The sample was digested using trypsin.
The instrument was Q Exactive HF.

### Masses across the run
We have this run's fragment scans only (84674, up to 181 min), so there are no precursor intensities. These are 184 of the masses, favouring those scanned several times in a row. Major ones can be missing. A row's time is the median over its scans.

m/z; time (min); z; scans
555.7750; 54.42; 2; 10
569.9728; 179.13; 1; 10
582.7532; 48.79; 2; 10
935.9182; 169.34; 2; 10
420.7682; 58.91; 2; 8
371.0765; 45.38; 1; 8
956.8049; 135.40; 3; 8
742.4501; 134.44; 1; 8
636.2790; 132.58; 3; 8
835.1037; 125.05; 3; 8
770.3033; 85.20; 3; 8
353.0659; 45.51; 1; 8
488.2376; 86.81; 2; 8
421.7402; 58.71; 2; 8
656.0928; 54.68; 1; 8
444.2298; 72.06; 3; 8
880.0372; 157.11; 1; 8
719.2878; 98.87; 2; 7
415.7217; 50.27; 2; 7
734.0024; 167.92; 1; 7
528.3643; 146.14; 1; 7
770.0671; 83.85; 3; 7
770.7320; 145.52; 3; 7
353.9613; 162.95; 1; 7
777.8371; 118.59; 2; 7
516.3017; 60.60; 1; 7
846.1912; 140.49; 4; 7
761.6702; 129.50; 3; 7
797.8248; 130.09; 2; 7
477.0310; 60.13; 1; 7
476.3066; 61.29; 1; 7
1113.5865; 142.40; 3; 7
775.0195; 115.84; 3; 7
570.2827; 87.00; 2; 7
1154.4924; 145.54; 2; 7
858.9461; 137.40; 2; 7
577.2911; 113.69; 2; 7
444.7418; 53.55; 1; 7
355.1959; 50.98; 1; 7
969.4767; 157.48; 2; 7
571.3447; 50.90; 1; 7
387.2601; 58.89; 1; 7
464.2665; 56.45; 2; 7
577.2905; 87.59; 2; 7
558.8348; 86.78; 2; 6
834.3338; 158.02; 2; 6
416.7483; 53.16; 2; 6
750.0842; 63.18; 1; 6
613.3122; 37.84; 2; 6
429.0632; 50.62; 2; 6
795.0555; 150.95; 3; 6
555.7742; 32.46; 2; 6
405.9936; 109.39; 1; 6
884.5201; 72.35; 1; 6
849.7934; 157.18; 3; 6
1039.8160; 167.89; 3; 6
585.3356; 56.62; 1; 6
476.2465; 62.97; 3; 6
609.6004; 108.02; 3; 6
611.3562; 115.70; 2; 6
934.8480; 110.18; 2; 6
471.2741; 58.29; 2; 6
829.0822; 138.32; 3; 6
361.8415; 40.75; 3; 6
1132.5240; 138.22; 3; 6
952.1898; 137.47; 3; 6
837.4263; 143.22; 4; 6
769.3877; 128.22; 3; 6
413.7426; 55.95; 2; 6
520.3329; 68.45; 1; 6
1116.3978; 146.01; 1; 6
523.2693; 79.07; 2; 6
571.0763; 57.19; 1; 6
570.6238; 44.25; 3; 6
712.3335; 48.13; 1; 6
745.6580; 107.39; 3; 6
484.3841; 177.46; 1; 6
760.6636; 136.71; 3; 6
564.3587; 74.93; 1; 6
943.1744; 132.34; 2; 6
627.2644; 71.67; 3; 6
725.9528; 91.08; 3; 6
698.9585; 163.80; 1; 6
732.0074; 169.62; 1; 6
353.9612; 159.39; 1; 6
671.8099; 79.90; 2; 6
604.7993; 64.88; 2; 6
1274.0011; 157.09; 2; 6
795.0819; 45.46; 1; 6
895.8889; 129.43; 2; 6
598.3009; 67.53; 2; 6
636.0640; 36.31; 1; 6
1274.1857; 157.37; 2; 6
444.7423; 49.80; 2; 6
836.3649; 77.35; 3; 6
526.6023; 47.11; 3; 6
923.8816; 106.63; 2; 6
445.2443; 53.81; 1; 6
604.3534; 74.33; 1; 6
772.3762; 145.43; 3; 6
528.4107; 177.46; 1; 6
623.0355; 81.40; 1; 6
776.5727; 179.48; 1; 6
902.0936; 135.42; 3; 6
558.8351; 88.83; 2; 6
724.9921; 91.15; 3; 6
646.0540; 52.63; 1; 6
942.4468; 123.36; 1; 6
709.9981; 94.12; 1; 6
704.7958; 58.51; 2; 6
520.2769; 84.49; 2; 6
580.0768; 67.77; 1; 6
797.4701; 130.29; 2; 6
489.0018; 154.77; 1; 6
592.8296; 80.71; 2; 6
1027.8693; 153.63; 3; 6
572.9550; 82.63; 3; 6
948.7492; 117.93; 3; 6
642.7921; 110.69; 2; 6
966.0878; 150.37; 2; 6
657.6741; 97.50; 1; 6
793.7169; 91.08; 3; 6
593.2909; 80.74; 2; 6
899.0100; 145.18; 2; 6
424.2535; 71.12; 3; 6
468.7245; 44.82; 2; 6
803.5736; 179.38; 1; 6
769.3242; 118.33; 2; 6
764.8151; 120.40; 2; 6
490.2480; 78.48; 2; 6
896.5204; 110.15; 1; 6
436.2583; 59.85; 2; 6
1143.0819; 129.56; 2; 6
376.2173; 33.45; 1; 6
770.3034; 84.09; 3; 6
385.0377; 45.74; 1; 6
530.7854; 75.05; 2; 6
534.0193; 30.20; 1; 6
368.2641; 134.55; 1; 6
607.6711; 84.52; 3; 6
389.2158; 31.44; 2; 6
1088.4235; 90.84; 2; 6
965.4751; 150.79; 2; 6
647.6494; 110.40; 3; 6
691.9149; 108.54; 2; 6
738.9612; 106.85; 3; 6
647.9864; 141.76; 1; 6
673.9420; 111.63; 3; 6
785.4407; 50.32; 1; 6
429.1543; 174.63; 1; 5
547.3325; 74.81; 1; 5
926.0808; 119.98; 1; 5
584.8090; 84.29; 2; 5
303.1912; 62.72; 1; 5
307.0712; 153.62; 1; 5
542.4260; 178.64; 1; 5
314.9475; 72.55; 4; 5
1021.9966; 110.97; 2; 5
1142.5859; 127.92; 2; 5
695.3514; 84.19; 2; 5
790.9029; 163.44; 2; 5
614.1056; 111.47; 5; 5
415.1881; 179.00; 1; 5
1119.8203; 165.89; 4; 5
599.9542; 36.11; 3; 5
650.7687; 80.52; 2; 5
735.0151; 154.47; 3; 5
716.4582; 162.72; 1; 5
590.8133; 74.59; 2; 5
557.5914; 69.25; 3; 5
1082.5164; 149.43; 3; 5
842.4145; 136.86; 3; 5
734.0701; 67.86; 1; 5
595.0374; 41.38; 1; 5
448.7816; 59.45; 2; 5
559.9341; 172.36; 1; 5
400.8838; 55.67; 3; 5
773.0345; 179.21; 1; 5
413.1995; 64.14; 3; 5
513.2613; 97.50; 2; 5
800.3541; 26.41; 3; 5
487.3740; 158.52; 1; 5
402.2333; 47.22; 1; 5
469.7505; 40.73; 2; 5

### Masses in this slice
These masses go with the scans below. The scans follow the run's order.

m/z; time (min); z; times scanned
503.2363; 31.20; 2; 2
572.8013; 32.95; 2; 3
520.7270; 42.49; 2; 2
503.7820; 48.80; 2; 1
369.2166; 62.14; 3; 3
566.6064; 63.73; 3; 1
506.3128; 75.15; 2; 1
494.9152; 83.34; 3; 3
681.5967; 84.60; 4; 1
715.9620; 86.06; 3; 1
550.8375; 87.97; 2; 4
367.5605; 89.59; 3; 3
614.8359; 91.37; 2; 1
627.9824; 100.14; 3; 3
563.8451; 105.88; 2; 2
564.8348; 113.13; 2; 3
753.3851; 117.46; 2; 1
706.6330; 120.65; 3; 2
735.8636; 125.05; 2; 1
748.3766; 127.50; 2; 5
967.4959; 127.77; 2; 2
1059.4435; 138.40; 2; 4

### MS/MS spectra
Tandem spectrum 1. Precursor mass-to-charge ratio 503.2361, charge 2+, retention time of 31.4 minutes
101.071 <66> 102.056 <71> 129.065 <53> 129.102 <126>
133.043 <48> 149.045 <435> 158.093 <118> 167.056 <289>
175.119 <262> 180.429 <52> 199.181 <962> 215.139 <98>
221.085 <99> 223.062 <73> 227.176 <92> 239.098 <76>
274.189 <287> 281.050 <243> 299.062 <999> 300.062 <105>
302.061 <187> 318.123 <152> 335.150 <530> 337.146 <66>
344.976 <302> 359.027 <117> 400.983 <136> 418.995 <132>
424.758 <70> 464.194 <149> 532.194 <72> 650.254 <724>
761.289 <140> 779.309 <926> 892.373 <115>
Explained peaks: imm(Q) at 101.07; imm(E) at 102.06; y1-NH3 at 158.09; y1 at 175.12; a2 at 199.18; b2 at 227.18; y5 at 650.25; y6-H2O at 761.29; y6 at 779.31; y7 at 892.37
Likeliest peptide: LLEQCDER
Assignment confidence: 75%

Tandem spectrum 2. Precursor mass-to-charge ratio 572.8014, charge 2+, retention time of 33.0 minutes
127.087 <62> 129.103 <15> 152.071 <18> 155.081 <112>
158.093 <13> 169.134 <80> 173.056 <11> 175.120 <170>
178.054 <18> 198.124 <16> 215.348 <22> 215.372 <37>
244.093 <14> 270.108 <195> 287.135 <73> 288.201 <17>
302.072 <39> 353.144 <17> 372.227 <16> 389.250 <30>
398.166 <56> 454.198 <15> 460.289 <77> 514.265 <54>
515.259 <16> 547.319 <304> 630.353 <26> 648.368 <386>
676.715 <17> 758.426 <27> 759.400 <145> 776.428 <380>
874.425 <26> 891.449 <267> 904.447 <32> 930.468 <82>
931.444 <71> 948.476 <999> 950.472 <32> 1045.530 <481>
Explained peaks: internal PG-CO at 127.09; internal PG at 155.08; y1-NH3 at 158.09; a2 at 169.13; internal GD at 173.06; y1 at 175.12; internal DQ at 244.09; internal PGD at 270.11; y2 at 288.20; y3-NH3 at 372.23; y3 at 389.25; internal PGDQ at 398.17; y4 at 460.29; y10-H2O^2 at 514.27; y5 at 547.32; y6-H2O at 630.35; y6 at 648.37; y7-H2O at 758.43; y7-NH3 at 759.40; y7 at 776.43; y8-NH3 at 874.43; y8 at 891.45; y9-H2O at 930.47; y9-NH3 at 931.44; y9 at 948.48; y10 at 1045.53
Likeliest peptide: VPGDQTSATIR
Assignment confidence: 99%

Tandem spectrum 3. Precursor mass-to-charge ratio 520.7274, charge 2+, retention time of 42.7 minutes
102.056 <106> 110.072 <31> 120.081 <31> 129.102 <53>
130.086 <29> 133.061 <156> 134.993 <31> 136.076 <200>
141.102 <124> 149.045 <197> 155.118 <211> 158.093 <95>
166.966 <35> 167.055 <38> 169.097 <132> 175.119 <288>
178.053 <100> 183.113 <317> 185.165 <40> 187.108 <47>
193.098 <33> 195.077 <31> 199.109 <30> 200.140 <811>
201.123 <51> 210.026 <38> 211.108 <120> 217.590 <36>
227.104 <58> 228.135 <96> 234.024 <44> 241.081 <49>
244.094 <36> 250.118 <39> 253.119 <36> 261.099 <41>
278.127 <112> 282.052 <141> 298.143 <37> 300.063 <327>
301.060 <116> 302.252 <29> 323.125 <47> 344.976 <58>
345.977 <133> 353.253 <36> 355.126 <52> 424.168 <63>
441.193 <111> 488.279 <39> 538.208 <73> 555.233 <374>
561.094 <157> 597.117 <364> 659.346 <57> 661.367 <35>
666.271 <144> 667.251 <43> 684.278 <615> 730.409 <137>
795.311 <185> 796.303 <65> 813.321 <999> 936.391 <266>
Explained peaks: imm(E) at 102.06; imm(Y) at 136.08; y1-NH3 at 158.09; y1 at 175.12; a2 at 200.14; b2-NH3 at 211.11; b2 at 228.14; internal EN at 244.09; y2-NH3 at 261.10; y2 at 278.13; y3-NH3 at 424.17; y3 at 441.19; y4-NH3 at 538.21; y4 at 555.23; y5-H2O at 666.27; y5-NH3 at 667.25; y5 at 684.28; y6-H2O at 795.31; y6 at 813.32
Likeliest peptide: NLEENYCR
Assignment confidence: 90%

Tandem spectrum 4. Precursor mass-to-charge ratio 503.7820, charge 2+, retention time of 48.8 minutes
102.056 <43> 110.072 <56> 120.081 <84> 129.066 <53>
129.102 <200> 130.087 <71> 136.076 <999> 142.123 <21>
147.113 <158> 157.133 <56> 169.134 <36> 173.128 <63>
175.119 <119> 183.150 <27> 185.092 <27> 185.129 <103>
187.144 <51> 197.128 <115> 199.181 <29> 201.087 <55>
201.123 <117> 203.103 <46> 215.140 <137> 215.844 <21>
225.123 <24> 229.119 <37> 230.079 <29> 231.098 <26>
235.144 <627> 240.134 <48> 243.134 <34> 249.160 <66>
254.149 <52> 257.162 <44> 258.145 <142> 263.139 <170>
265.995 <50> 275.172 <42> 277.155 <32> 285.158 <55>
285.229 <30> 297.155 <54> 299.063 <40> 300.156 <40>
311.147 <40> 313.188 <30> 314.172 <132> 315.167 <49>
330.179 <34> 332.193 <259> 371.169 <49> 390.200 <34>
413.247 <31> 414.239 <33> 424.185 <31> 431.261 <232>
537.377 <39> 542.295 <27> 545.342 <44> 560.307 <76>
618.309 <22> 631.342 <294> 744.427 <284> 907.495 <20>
Explained peaks: imm(E) at 102.06; y1-H2O at 129.10; y1-NH3 at 130.09; imm(Y) at 136.08; y1 at 147.11; internal LA-CO at 157.13; internal LA at 185.13; internal AE at 201.09; internal EV-CO at 201.12; internal EV at 229.12; a2 at 235.14; internal YL-CO at 249.16; y2-H2O at 257.16; y2-NH3 at 258.15; b2 at 263.14; y2 at 275.17; internal YL at 277.16; internal VGQ at 285.16; internal AEV at 300.16; internal LAE at 314.17; y3-NH3 at 315.17; y3 at 332.19; y4-NH3 at 414.24; y4 at 431.26; y5-H2O at 542.30; y5 at 560.31; y6 at 631.34; y7 at 744.43; y8 at 907.50
Likeliest peptide: VYLAEVGQK
Assignment confidence: 99%

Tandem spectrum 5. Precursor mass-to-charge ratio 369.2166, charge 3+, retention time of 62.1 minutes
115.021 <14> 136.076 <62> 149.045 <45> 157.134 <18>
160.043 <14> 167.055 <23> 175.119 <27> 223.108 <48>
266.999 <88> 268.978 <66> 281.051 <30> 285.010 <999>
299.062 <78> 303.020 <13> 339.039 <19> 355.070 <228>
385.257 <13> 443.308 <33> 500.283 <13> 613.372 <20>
Explained peaks: imm(Y) at 136.08; a2 at 157.13; y1 at 175.12; y3-NH3 at 385.26
Likeliest peptide: LANYLEKVR
Assignment confidence: 60%

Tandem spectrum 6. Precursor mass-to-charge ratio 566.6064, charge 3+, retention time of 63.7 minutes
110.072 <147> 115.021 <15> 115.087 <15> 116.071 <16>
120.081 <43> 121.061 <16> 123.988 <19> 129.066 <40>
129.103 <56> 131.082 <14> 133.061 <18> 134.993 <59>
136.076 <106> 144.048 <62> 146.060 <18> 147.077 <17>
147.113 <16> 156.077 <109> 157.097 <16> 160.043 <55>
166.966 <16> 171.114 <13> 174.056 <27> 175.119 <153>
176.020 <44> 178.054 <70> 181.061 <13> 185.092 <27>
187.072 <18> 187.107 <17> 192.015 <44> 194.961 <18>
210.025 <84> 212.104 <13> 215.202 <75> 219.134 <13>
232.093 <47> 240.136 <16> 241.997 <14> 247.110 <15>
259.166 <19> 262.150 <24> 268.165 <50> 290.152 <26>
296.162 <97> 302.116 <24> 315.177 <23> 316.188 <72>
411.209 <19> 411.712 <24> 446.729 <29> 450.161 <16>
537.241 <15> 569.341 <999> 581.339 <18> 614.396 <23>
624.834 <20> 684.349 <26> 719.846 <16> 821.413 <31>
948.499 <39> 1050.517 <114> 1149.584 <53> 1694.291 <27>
Explained peaks: no ion series assigned
Likeliest peptide: unknown

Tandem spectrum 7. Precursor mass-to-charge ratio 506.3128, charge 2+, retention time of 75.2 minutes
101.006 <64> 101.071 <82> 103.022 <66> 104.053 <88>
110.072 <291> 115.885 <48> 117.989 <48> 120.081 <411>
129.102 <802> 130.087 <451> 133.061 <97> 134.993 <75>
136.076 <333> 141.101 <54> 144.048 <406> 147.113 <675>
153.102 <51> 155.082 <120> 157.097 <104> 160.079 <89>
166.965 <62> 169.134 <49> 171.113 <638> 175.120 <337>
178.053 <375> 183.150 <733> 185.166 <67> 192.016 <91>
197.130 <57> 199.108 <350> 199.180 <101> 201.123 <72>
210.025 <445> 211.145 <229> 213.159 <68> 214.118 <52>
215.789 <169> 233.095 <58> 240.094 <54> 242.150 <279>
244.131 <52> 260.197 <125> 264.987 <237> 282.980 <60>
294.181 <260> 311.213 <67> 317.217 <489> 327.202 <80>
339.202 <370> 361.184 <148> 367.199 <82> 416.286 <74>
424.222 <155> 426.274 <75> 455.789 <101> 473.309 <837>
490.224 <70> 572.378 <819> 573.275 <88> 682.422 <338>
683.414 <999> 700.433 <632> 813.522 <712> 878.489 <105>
Explained peaks: imm(Q) at 101.07; y1-H2O at 129.10; y1-NH3 at 130.09; y1 at 147.11; internal VG at 157.10; a2 at 171.11; internal PL-CO at 183.15; b2 at 199.11; internal PL at 211.15; internal GVG at 214.12; internal LQ at 242.15; y2 at 260.20; b3-H2O at 294.18; y3 at 317.22; internal GVGL at 327.20; internal PLQ at 339.20; y4 at 416.29; y9^2 at 455.79; y5 at 473.31; y6 at 572.38; y7-NH3 at 683.41; y7 at 700.43; y8 at 813.52
Likeliest peptide: TPLQVGVGLK
Assignment confidence: 99%

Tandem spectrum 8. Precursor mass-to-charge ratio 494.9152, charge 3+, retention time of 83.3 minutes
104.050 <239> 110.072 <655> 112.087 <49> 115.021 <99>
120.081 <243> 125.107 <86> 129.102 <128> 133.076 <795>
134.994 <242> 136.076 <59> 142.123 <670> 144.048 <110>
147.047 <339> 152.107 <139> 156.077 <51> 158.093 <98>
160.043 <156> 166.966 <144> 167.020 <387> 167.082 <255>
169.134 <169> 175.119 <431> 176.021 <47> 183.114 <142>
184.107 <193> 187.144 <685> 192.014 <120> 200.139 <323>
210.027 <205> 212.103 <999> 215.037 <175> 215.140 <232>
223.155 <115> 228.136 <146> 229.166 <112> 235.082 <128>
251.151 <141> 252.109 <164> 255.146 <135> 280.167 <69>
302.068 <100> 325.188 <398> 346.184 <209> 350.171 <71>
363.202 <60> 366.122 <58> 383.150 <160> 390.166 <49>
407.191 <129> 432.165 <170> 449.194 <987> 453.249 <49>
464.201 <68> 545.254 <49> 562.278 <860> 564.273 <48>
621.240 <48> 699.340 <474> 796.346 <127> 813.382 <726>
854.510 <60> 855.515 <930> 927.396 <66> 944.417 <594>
Explained peaks: imm(H) at 110.07; imm(R-NH3) at 112.09; y1-NH3 at 158.09; y1 at 175.12; internal PN-CO at 184.11; a2 at 187.14; internal NL-CO at 200.14; internal PN at 212.10; b2 at 215.14; internal HL-CO at 223.16; internal NL at 228.14; internal HL at 251.15; internal NH at 252.11; internal PNL at 325.19; y3 at 346.18; y6^2 at 350.17; internal MNH at 383.15; y7^2 at 407.19; y4-NH3 at 432.17; y4 at 449.19; y8-NH3^2 at 464.20; y5-NH3 at 545.25; y5 at 562.28; y6 at 699.34; y7-NH3 at 796.35; y7 at 813.38; y8-NH3 at 927.40; y8 at 944.42
Likeliest peptide: ITPNLMNHLCGNR
Assignment confidence: 90%

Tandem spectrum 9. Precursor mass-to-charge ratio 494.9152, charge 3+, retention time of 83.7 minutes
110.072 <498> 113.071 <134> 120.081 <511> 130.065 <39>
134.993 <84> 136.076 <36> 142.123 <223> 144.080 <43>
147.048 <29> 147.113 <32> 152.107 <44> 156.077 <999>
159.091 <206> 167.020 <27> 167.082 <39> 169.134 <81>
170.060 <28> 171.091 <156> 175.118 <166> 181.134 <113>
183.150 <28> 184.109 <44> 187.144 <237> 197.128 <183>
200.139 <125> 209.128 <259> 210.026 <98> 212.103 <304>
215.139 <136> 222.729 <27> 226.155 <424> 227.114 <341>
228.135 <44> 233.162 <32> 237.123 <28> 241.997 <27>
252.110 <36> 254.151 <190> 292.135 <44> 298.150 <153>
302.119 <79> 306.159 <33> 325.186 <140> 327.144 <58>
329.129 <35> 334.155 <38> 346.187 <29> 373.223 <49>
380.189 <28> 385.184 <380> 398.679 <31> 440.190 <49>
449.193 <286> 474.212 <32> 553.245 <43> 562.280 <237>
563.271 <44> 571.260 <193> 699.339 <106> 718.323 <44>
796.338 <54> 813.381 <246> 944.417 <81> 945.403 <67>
The same precursor as scan 8 and at about the same time. Recurring here: that scan's b2, y1, y3, y4, y5, y6, y7 and y8.
Explained peaks: imm(H) at 110.07; y1 at 175.12; a2 at 187.14; b2-H2O at 197.13; b2 at 215.14; internal PNL at 325.19; y3 at 346.19; y7-NH3^2 at 398.68; y4 at 449.19; y5 at 562.28; y6 at 699.34; y7-NH3 at 796.34; y7 at 813.38; y8 at 944.42
Likeliest peptide: ITPNLMNHLCGNR
Assignment confidence: 90%

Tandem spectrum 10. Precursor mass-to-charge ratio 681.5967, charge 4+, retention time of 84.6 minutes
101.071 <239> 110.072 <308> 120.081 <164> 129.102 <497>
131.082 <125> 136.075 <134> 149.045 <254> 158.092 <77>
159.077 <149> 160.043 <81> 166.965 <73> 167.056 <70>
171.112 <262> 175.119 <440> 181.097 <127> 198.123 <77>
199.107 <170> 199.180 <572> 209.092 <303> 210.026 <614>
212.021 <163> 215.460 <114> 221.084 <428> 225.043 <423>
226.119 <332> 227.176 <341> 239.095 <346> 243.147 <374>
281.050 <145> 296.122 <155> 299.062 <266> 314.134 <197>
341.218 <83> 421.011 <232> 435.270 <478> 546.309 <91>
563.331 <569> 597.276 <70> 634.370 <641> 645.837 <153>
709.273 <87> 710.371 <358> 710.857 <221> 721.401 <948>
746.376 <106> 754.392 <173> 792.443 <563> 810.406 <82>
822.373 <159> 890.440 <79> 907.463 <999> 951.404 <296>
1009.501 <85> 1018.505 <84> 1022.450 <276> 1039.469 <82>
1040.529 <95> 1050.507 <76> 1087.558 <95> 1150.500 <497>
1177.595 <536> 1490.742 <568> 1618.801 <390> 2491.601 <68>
Explained peaks: imm(Q) at 101.07; imm(H) at 110.07; imm(F) at 120.08; internal AS-CO at 131.08; y1-NH3 at 158.09; internal AS at 159.08; internal PT-CO at 171.11; y1 at 175.12; internal PT-H2O at 181.10; internal QP-CO at 198.12; internal PT at 199.11; a2 at 199.18; internal QP at 226.12; b2 at 227.18; internal NK at 243.15; internal PTD-H2O at 296.12; internal PTD at 314.13; b3 at 341.22; y3 at 435.27; y4-NH3 at 546.31; y4 at 563.33; y5 at 634.37; b11^2 at 645.84; b12^2 at 710.37; y6 at 721.40; y7 at 792.44; y8-NH3 at 890.44; y8 at 907.46; b9 at 1040.53; y10-H2O at 1087.56; b10 at 1177.60; b13 at 1490.74; b14 at 1618.80
Likeliest peptide: ILNKPEDETHLEAQPTDASAQFIR
Assignment confidence: 99%

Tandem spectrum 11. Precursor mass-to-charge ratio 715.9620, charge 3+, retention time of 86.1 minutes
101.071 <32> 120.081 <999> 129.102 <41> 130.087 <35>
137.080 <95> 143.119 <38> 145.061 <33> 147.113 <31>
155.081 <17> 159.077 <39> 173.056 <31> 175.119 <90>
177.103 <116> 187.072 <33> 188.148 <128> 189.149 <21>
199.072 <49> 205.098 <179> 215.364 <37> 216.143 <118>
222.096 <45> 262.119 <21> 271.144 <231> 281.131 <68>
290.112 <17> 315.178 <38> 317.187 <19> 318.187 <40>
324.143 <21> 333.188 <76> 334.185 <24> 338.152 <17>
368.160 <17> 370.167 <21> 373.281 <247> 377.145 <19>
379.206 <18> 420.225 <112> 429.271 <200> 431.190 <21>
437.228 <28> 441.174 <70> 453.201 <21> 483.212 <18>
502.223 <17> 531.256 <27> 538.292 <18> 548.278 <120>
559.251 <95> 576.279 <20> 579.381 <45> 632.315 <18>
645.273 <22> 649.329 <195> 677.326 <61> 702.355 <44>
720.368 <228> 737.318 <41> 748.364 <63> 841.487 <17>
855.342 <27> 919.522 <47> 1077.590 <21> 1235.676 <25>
Explained peaks: imm(Q) at 101.07; imm(F) at 120.08; a2 at 145.06; internal GT at 159.08; b2 at 173.06; y1 at 175.12; internal GF-CO at 177.10; internal AS[+27.9949] at 187.07; internal GF at 205.10; internal GFG at 262.12; y3-H2O at 315.18; y3 at 333.19; b4 at 377.15; y4 at 420.23; y5-NH3 at 531.26; y5 at 548.28; y6 at 649.33; y7-H2O at 702.36; y7 at 720.37
Likeliest peptide: DGFGAS[+27.9949]GSCEVDAVCATQSGTR
Assignment confidence: 20%
Alternatives: DGFGASGS[+27.9949]CEVDAVCATQSGTR (confidence 15%)

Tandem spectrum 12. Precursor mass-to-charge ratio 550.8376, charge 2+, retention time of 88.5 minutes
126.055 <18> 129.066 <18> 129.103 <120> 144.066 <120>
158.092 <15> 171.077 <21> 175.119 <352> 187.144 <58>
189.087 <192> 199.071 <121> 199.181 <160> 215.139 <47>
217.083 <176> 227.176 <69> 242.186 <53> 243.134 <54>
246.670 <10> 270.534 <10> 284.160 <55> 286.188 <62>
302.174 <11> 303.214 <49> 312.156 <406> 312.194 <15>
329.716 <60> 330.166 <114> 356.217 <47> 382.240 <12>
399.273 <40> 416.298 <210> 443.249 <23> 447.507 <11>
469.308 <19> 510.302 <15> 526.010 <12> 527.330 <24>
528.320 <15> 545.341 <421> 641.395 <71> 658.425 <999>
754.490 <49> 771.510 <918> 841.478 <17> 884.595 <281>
Explained peaks: y1-NH3 at 158.09; y1 at 175.12; internal TL-CO at 187.14; a2 at 189.09; b2-H2O at 199.07; internal LL-CO at 199.18; internal TL at 215.14; b2 at 217.08; internal LL at 227.18; internal LK at 242.19; internal LE at 243.13; y2-NH3 at 286.19; a3 at 302.17; y2 at 303.21; b3-H2O at 312.16; y5^2 at 329.72; b3 at 330.17; internal LLE at 356.22; y3-NH3 at 399.27; y3 at 416.30; b4 at 443.25; y4-H2O at 527.33; y4-NH3 at 528.32; y4 at 545.34; y5-NH3 at 641.40; y5 at 658.43; y6-NH3 at 754.49; y6 at 771.51; y7 at 884.60
Likeliest peptide: DTLLLELKR
Assignment confidence: 99%

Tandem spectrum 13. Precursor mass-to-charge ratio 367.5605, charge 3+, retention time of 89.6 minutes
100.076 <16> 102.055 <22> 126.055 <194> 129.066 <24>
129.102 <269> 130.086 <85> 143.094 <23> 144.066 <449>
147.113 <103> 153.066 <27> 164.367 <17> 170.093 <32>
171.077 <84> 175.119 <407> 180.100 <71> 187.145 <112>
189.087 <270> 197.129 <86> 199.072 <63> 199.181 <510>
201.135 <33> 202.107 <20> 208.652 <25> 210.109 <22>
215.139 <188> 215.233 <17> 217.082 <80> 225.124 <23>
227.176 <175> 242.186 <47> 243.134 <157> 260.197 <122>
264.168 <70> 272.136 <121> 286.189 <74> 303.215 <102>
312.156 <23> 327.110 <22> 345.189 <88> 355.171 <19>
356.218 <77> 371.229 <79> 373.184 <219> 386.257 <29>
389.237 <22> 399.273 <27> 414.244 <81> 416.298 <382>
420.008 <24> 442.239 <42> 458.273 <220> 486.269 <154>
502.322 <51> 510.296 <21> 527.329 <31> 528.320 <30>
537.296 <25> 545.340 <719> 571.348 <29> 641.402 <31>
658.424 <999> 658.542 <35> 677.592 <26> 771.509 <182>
Same neutral mass as scan 12, at another charge. Shared peaks include scan 12's b2, y1, y2, y3, y4, y5 and y6.
Explained peaks: imm(E) at 102.06; y1 at 175.12; internal TL-CO at 187.15; a2 at 189.09; internal TL-H2O at 197.13; b2-H2O at 199.07; internal LL-CO at 199.18; y3^2 at 208.65; internal TL at 215.14; b2 at 217.08; internal LE-H2O at 225.12; internal LL at 227.18; internal LK at 242.19; internal LE at 243.13; y4-H2O^2 at 264.17; y2-NH3 at 286.19; y2 at 303.22; b3-H2O at 312.16; internal LLE at 356.22; internal ELK at 371.23; y6^2 at 386.26; y3-NH3 at 399.27; y3 at 416.30; y4-H2O at 527.33; y4-NH3 at 528.32; y4 at 545.34; y5-NH3 at 641.40; y5 at 658.42; y6 at 771.51
Likeliest peptide: DTLLLELKR
Assignment confidence: 99%

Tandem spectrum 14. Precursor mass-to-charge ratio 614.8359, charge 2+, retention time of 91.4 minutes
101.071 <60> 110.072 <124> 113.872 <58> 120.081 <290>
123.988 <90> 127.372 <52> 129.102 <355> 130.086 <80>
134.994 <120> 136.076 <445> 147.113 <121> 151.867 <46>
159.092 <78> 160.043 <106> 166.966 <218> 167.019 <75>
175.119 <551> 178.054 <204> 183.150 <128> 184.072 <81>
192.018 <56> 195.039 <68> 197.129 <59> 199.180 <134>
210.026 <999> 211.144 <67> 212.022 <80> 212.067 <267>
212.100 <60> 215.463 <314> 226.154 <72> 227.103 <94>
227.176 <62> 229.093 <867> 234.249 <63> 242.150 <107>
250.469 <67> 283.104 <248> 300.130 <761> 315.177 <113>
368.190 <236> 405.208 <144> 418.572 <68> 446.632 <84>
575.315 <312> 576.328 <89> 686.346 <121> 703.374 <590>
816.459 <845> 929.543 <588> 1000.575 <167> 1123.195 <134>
Explained peaks: imm(Q) at 101.07; y1 at 175.12; internal LL-CO at 199.18; b2-NH3 at 212.07; internal LL at 227.18; b2 at 229.09; internal LQ at 242.15; b3-NH3 at 283.10; b3 at 300.13; y3 at 405.21; y5 at 575.32; y6-NH3 at 686.35; y6 at 703.37; y7 at 816.46; y8 at 929.54; y9 at 1000.58
Likeliest peptide: NNALLQAVTER
Assignment confidence: 99%

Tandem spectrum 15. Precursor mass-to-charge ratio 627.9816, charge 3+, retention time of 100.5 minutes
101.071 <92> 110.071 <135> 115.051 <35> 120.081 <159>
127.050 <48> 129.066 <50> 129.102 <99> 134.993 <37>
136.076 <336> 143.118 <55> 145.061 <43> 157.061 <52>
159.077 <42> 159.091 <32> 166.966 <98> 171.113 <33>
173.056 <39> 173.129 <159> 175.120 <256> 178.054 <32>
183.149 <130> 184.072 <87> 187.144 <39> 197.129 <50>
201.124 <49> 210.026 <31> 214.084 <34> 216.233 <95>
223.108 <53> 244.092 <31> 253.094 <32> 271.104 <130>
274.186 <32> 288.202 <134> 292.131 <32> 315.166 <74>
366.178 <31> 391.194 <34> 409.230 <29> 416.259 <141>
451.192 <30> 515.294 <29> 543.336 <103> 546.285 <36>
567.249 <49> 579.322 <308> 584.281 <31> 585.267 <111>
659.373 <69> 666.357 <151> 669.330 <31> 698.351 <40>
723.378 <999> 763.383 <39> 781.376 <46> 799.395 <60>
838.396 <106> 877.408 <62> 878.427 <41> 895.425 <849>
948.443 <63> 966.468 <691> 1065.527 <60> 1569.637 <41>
Explained peaks: imm(Q) at 101.07; b2 at 115.05; internal GS-H2O at 127.05; internal AG at 129.07; imm(Y) at 136.08; internal GL-CO at 143.12; internal GS at 145.06; internal GL at 171.11; internal GD at 173.06; internal TV-CO at 173.13; y1 at 175.12; b3-H2O at 184.07; internal TV at 201.12; internal AGD at 244.09; b4-H2O at 271.10; y2 at 288.20; internal YQ at 292.13; internal GSGL at 315.17; y3 at 416.26; y4 at 579.32; b8-H2O at 585.27; y5 at 666.36; b9-H2O at 698.35; y6 at 723.38; b10-H2O at 799.40; y7 at 838.40; y8-H2O at 877.41; y8 at 895.43; y9-H2O at 948.44; y9 at 966.47; y10 at 1065.53
Likeliest peptide: GGSSGSGLLTVAGDGSYQLR
Assignment confidence: 99%

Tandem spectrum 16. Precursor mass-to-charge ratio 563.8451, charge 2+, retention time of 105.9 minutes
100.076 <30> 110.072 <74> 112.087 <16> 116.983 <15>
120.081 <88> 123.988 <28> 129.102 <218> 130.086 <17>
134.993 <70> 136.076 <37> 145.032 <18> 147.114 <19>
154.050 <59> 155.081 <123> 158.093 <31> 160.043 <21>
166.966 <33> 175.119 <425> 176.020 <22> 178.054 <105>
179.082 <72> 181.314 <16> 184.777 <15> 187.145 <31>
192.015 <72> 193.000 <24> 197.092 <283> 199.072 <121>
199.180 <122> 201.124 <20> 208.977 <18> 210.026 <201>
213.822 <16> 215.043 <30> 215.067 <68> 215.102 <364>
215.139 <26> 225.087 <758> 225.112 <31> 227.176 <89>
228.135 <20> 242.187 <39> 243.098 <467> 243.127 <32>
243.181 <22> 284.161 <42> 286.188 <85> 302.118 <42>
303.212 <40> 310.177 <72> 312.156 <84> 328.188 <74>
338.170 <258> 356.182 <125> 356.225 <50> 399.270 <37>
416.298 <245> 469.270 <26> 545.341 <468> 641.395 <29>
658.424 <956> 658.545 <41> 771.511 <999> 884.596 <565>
Compared with scan 12, the neutral mass is about 26.02 Da heavier. Recurring here: scan 12's y1, y2, y3, y4, y5, y6 and y7. Moved by the same mass: that scan's b2 to 243.10, b3 to 356.18, b4 to 469.27.
Explained peaks: imm(R-NH3) at 112.09; y1-NH3 at 158.09; y1 at 175.12; internal TL-CO at 187.15; internal LL-CO at 199.18; a2 at 215.10; internal TL at 215.14; b2-H2O at 225.09; internal LL at 227.18; internal LK at 242.19; b2 at 243.10; y2-NH3 at 286.19; y2 at 303.21; a3 at 328.19; b3-H2O at 338.17; b3 at 356.18; y3-NH3 at 399.27; y3 at 416.30; b4 at 469.27; y4 at 545.34; y5-NH3 at 641.40; y5 at 658.42; y6 at 771.51; y7 at 884.60
Likeliest peptide: [Delta:H(2)C(2)]-DTLLLELKR
Assignment confidence: 85%

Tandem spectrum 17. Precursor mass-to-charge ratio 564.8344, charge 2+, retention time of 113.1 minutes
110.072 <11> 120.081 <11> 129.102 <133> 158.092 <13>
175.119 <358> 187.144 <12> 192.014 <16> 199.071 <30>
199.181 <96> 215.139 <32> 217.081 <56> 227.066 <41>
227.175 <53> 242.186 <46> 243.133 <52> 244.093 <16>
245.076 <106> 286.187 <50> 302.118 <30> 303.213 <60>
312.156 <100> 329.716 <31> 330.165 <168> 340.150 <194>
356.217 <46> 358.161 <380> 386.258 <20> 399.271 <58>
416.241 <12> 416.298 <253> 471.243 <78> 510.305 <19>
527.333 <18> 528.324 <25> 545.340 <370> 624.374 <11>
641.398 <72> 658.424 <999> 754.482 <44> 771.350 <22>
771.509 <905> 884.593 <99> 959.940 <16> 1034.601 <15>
Relative to scan 12, the neutral mass is about 27.99 Da heavier. Shared peaks include scan 12's y1, y2, y3, y4, y5, y5^2, y6 and y7. Shifted by that mass: that scan's b2 to 245.08, b3 to 358.16, b4 to 471.24.
Explained peaks: y1-NH3 at 158.09; y1 at 175.12; internal TL-CO at 187.14; internal LL-CO at 199.18; internal TL at 215.14; a2 at 217.08; b2-H2O at 227.07; internal LL at 227.18; internal LK at 242.19; internal LE at 243.13; b2 at 245.08; y2-NH3 at 286.19; y2 at 303.21; y5^2 at 329.72; a3 at 330.17; b3-H2O at 340.15; internal LLE at 356.22; b3 at 358.16; y6^2 at 386.26; y3-NH3 at 399.27; y3 at 416.30; b4 at 471.24; y4-H2O at 527.33; y4 at 545.34; y5-NH3 at 641.40; y5 at 658.42; y6-NH3 at 754.48; y6 at 771.51; y7 at 884.59
Likeliest peptide: [Formyl]-DTLLLELKR
Assignment confidence: 80%
Alternatives: DT[Formyl]LLLELKR (confidence 5%)

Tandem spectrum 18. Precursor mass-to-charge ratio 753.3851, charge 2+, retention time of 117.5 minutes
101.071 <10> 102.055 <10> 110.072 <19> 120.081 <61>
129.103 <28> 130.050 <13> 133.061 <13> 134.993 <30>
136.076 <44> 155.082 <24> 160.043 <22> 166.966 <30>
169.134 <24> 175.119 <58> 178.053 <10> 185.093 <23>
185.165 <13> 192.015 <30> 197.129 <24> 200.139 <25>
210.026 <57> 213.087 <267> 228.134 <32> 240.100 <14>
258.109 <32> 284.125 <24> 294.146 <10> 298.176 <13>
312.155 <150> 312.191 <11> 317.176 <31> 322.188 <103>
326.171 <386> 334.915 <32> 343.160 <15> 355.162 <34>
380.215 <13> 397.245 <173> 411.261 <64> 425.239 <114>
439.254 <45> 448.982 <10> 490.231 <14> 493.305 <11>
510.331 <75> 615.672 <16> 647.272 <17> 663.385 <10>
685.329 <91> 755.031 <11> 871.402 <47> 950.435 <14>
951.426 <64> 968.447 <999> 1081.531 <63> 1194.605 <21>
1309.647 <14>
Explained peaks: imm(E) at 102.06; imm(F) at 120.08; imm(Y) at 136.08; internal PG at 155.08; a2 at 169.13; y1 at 175.12; internal PD-CO at 185.09; b2 at 197.13; internal PD at 213.09; internal GEA-H2O at 240.10; internal GEA at 258.11; internal PGE at 284.13; b3-H2O at 294.15; b3 at 312.16; y2 at 322.19; internal PDL at 326.17; internal PGEA at 355.16; a4 at 397.25; b4 at 425.24; internal PDLI at 439.25; y5 at 685.33; y7 at 871.40; y8-H2O at 950.44; y8-NH3 at 951.43; y8 at 968.45; y9 at 1081.53; y10 at 1194.61; y11 at 1309.65
Likeliest peptide: VPDLIPGEAYEFR
Assignment confidence: 99%

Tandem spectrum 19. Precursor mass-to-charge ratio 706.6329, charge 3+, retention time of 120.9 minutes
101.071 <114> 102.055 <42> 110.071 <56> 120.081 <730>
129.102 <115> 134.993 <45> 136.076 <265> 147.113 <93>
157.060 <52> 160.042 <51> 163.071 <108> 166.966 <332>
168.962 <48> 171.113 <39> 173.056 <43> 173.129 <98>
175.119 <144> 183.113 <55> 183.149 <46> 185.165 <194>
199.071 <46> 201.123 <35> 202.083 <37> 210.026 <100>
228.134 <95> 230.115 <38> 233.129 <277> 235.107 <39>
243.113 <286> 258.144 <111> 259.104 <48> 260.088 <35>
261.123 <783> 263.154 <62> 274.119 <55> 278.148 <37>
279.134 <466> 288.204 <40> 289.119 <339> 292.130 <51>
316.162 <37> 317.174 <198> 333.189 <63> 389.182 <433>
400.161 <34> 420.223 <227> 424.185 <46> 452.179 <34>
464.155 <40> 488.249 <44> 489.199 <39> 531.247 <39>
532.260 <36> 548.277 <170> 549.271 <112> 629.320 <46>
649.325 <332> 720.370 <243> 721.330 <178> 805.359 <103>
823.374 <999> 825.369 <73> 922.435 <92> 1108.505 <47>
Explained peaks: imm(Q) at 101.07; imm(E) at 102.06; imm(F) at 120.08; b2 at 173.06; y1 at 175.12; a3 at 292.13; y3-NH3 at 316.16; y3 at 333.19; y4 at 420.22; y5-NH3 at 531.25; y5 at 548.28; y6 at 649.33; y7 at 720.37; y8-H2O at 805.36; y8 at 823.37; y9 at 922.44; y11 at 1108.51
Likeliest peptide: DGFGASGSCEVDAVCATQSGTR
Assignment confidence: 90%

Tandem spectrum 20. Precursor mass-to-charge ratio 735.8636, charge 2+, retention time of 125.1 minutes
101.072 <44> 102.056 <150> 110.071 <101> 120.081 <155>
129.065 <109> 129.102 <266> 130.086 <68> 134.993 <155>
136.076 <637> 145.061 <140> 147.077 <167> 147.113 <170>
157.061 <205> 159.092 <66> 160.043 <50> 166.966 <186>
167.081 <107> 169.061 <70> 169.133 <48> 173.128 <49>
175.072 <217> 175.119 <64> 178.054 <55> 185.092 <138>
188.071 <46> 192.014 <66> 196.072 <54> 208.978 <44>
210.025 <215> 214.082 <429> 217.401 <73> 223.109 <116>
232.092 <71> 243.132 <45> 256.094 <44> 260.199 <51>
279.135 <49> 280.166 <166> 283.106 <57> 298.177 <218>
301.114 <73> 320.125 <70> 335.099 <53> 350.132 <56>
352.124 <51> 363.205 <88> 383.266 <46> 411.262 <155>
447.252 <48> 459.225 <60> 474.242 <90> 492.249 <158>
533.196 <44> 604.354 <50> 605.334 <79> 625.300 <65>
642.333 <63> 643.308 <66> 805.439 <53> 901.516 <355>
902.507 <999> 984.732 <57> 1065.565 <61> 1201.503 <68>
Explained peaks: y1-H2O at 129.10; y1-NH3 at 130.09; imm(Y) at 136.08; internal SG at 145.06; a2 at 147.08; y1 at 147.11; b2-H2O at 157.06; internal PS-H2O at 167.08; b2 at 175.07; internal PS at 185.09; b3-H2O at 214.08; b3 at 232.09; internal LQ[+0.9840] at 243.13; y2 at 260.20; internal PSL-H2O at 280.17; internal PSL at 298.18; b4-H2O at 301.11; y3 at 363.21; internal PSLL at 411.26; internal LLQ[+0.9840]C at 459.23; y4-H2O at 474.24; y4 at 492.25; y5 at 605.33; internal PSLLQ[+0.9840]C at 643.31; y7 at 805.44; y8 at 902.51; y9 at 1065.57
Likeliest peptide: SSGSSYPSLLQ[+0.9840]CLK
Assignment confidence: 90%

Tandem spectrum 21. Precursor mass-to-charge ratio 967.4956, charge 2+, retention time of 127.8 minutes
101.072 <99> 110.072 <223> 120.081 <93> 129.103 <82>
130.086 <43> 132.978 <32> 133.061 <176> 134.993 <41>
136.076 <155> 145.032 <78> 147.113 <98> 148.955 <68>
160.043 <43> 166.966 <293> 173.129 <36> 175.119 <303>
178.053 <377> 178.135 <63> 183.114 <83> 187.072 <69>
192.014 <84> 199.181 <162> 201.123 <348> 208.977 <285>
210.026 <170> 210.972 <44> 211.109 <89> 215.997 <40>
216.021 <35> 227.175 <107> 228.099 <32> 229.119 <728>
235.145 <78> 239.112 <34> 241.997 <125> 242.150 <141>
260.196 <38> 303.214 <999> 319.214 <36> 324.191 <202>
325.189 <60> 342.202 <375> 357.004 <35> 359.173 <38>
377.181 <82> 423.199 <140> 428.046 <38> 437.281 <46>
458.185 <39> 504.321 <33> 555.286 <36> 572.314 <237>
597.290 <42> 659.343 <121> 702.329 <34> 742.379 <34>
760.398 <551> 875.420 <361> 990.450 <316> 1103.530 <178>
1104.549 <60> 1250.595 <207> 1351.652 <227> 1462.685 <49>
Explained peaks: imm(Q) at 101.07; imm(F) at 120.08; y1 at 175.12; internal LL-CO at 199.18; a2 at 201.12; b2-H2O at 211.11; internal LL at 227.18; b2 at 229.12; internal LQ at 242.15; y2 at 303.21; b3-H2O at 324.19; b3 at 342.20; internal QTF-H2O at 359.17; internal QTF at 377.18; b4-H2O at 437.28; y5-NH3 at 555.29; y5 at 572.31; y6 at 659.34; y7-H2O at 742.38; y7 at 760.40; y8 at 875.42; y9 at 990.45; y10 at 1103.53; y11 at 1250.60; y12 at 1351.65; y13-NH3 at 1462.69
Likeliest peptide: EVLLQTFLDDTSPGDKR
Assignment confidence: 99%

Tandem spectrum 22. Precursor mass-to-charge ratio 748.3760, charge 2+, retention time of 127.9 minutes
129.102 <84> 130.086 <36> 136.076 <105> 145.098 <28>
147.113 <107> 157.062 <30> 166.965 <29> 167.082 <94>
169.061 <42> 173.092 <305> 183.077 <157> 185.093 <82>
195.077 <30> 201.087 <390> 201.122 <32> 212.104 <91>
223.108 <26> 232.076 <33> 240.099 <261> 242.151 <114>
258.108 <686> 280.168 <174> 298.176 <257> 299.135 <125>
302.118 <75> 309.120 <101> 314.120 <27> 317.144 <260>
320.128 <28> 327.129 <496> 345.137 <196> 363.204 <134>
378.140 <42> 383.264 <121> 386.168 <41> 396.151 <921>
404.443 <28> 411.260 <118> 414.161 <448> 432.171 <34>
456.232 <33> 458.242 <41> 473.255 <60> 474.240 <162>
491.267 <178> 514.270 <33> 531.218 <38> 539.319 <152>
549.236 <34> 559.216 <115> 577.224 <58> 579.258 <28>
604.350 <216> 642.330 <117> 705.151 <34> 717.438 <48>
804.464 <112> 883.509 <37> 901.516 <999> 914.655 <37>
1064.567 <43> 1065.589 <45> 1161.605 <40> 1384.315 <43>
Explained peaks: y1-H2O at 129.10; y1-NH3 at 130.09; imm(Y) at 136.08; y1 at 147.11; internal PS-H2O at 167.08; a2 at 173.09; b2-H2O at 183.08; internal PS at 185.09; b2 at 201.09; internal SL at 201.12; internal QC at 232.08; b3-H2O at 240.10; internal LQ at 242.15; b3 at 258.11; internal PSL at 298.18; a4 at 317.14; b4-H2O at 327.13; b4 at 345.14; y3 at 363.20; internal PSLL at 411.26; b5-H2O at 414.16; b5 at 432.17; internal LLQC at 458.24; y4-H2O at 473.26; y4-NH3 at 474.24; y4 at 491.27; internal PSLLQ at 539.32; b6-H2O at 577.22; y5 at 604.35; internal PSLLQC at 642.33; y6 at 717.44; y7 at 804.46; y8-H2O at 883.51; y8 at 901.52; y9 at 1064.57
Likeliest peptide: [+26.0157]-SSGSSYPSLLQCLK
Assignment confidence: 40%

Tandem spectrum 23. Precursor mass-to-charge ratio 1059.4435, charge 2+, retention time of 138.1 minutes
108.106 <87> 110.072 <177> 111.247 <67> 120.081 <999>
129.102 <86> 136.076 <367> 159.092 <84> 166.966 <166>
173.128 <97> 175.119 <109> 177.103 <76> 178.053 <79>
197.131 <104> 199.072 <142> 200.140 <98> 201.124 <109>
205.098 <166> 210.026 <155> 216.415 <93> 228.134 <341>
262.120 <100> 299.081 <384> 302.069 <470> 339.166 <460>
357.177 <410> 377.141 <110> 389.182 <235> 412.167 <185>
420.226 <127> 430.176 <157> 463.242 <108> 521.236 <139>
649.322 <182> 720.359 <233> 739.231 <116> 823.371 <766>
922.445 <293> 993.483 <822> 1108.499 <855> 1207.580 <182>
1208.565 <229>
The same neutral mass as scan 19, in a different charge state, but 17 min later. The peaks in common include scan 19's y1, y4, y6, y7, y8, y9 and y11.
Explained peaks: imm(F) at 120.08; y1 at 175.12; internal GF-CO at 177.10; internal GF at 205.10; internal GFG at 262.12; b4 at 377.14; y4 at 420.23; b5-H2O at 430.18; y6 at 649.32; y7 at 720.36; y8 at 823.37; y9 at 922.45; y10 at 993.48; y11 at 1108.50; y12 at 1207.58
Likeliest peptide: DGFGASGSCEVDAVCATQSGTR
Assignment confidence: 90%

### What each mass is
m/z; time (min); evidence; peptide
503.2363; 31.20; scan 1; LLEQCDER (uncertain)
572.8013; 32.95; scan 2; VPGDQTSATIR
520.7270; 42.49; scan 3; NLEENYCR
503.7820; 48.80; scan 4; VYLAEVGQK
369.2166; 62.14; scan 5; LANYLEKVR (uncertain)
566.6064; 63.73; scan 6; unknown
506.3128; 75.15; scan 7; TPLQVGVGLK
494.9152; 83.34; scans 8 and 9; ITPNLMNHLCGNR
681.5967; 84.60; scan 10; ILNKPEDETHLEAQPTDASAQFIR
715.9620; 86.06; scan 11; DGFGAS[+27.9949]GSCEVDAVCATQSGTR (only a guess)
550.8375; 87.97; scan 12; DTLLLELKR
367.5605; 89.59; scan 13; DTLLLELKR
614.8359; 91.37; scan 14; NNALLQAVTER
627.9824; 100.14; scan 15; GGSSGSGLLTVAGDGSYQLR
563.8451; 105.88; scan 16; [Delta:H(2)C(2)]-DTLLLELKR
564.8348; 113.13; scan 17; [Formyl]-DTLLLELKR (site uncertain)
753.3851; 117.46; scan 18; VPDLIPGEAYEFR
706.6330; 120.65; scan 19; DGFGASGSCEVDAVCATQSGTR
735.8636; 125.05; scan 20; SSGSSYPSLLQ[+0.9840]CLK
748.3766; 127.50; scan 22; [+26.0157]-SSGSSYPSLLQCLK (only a guess)
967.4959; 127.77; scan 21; EVLLQTFLDDTSPGDKR
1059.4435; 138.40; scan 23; DGFGASGSCEVDAVCATQSGTR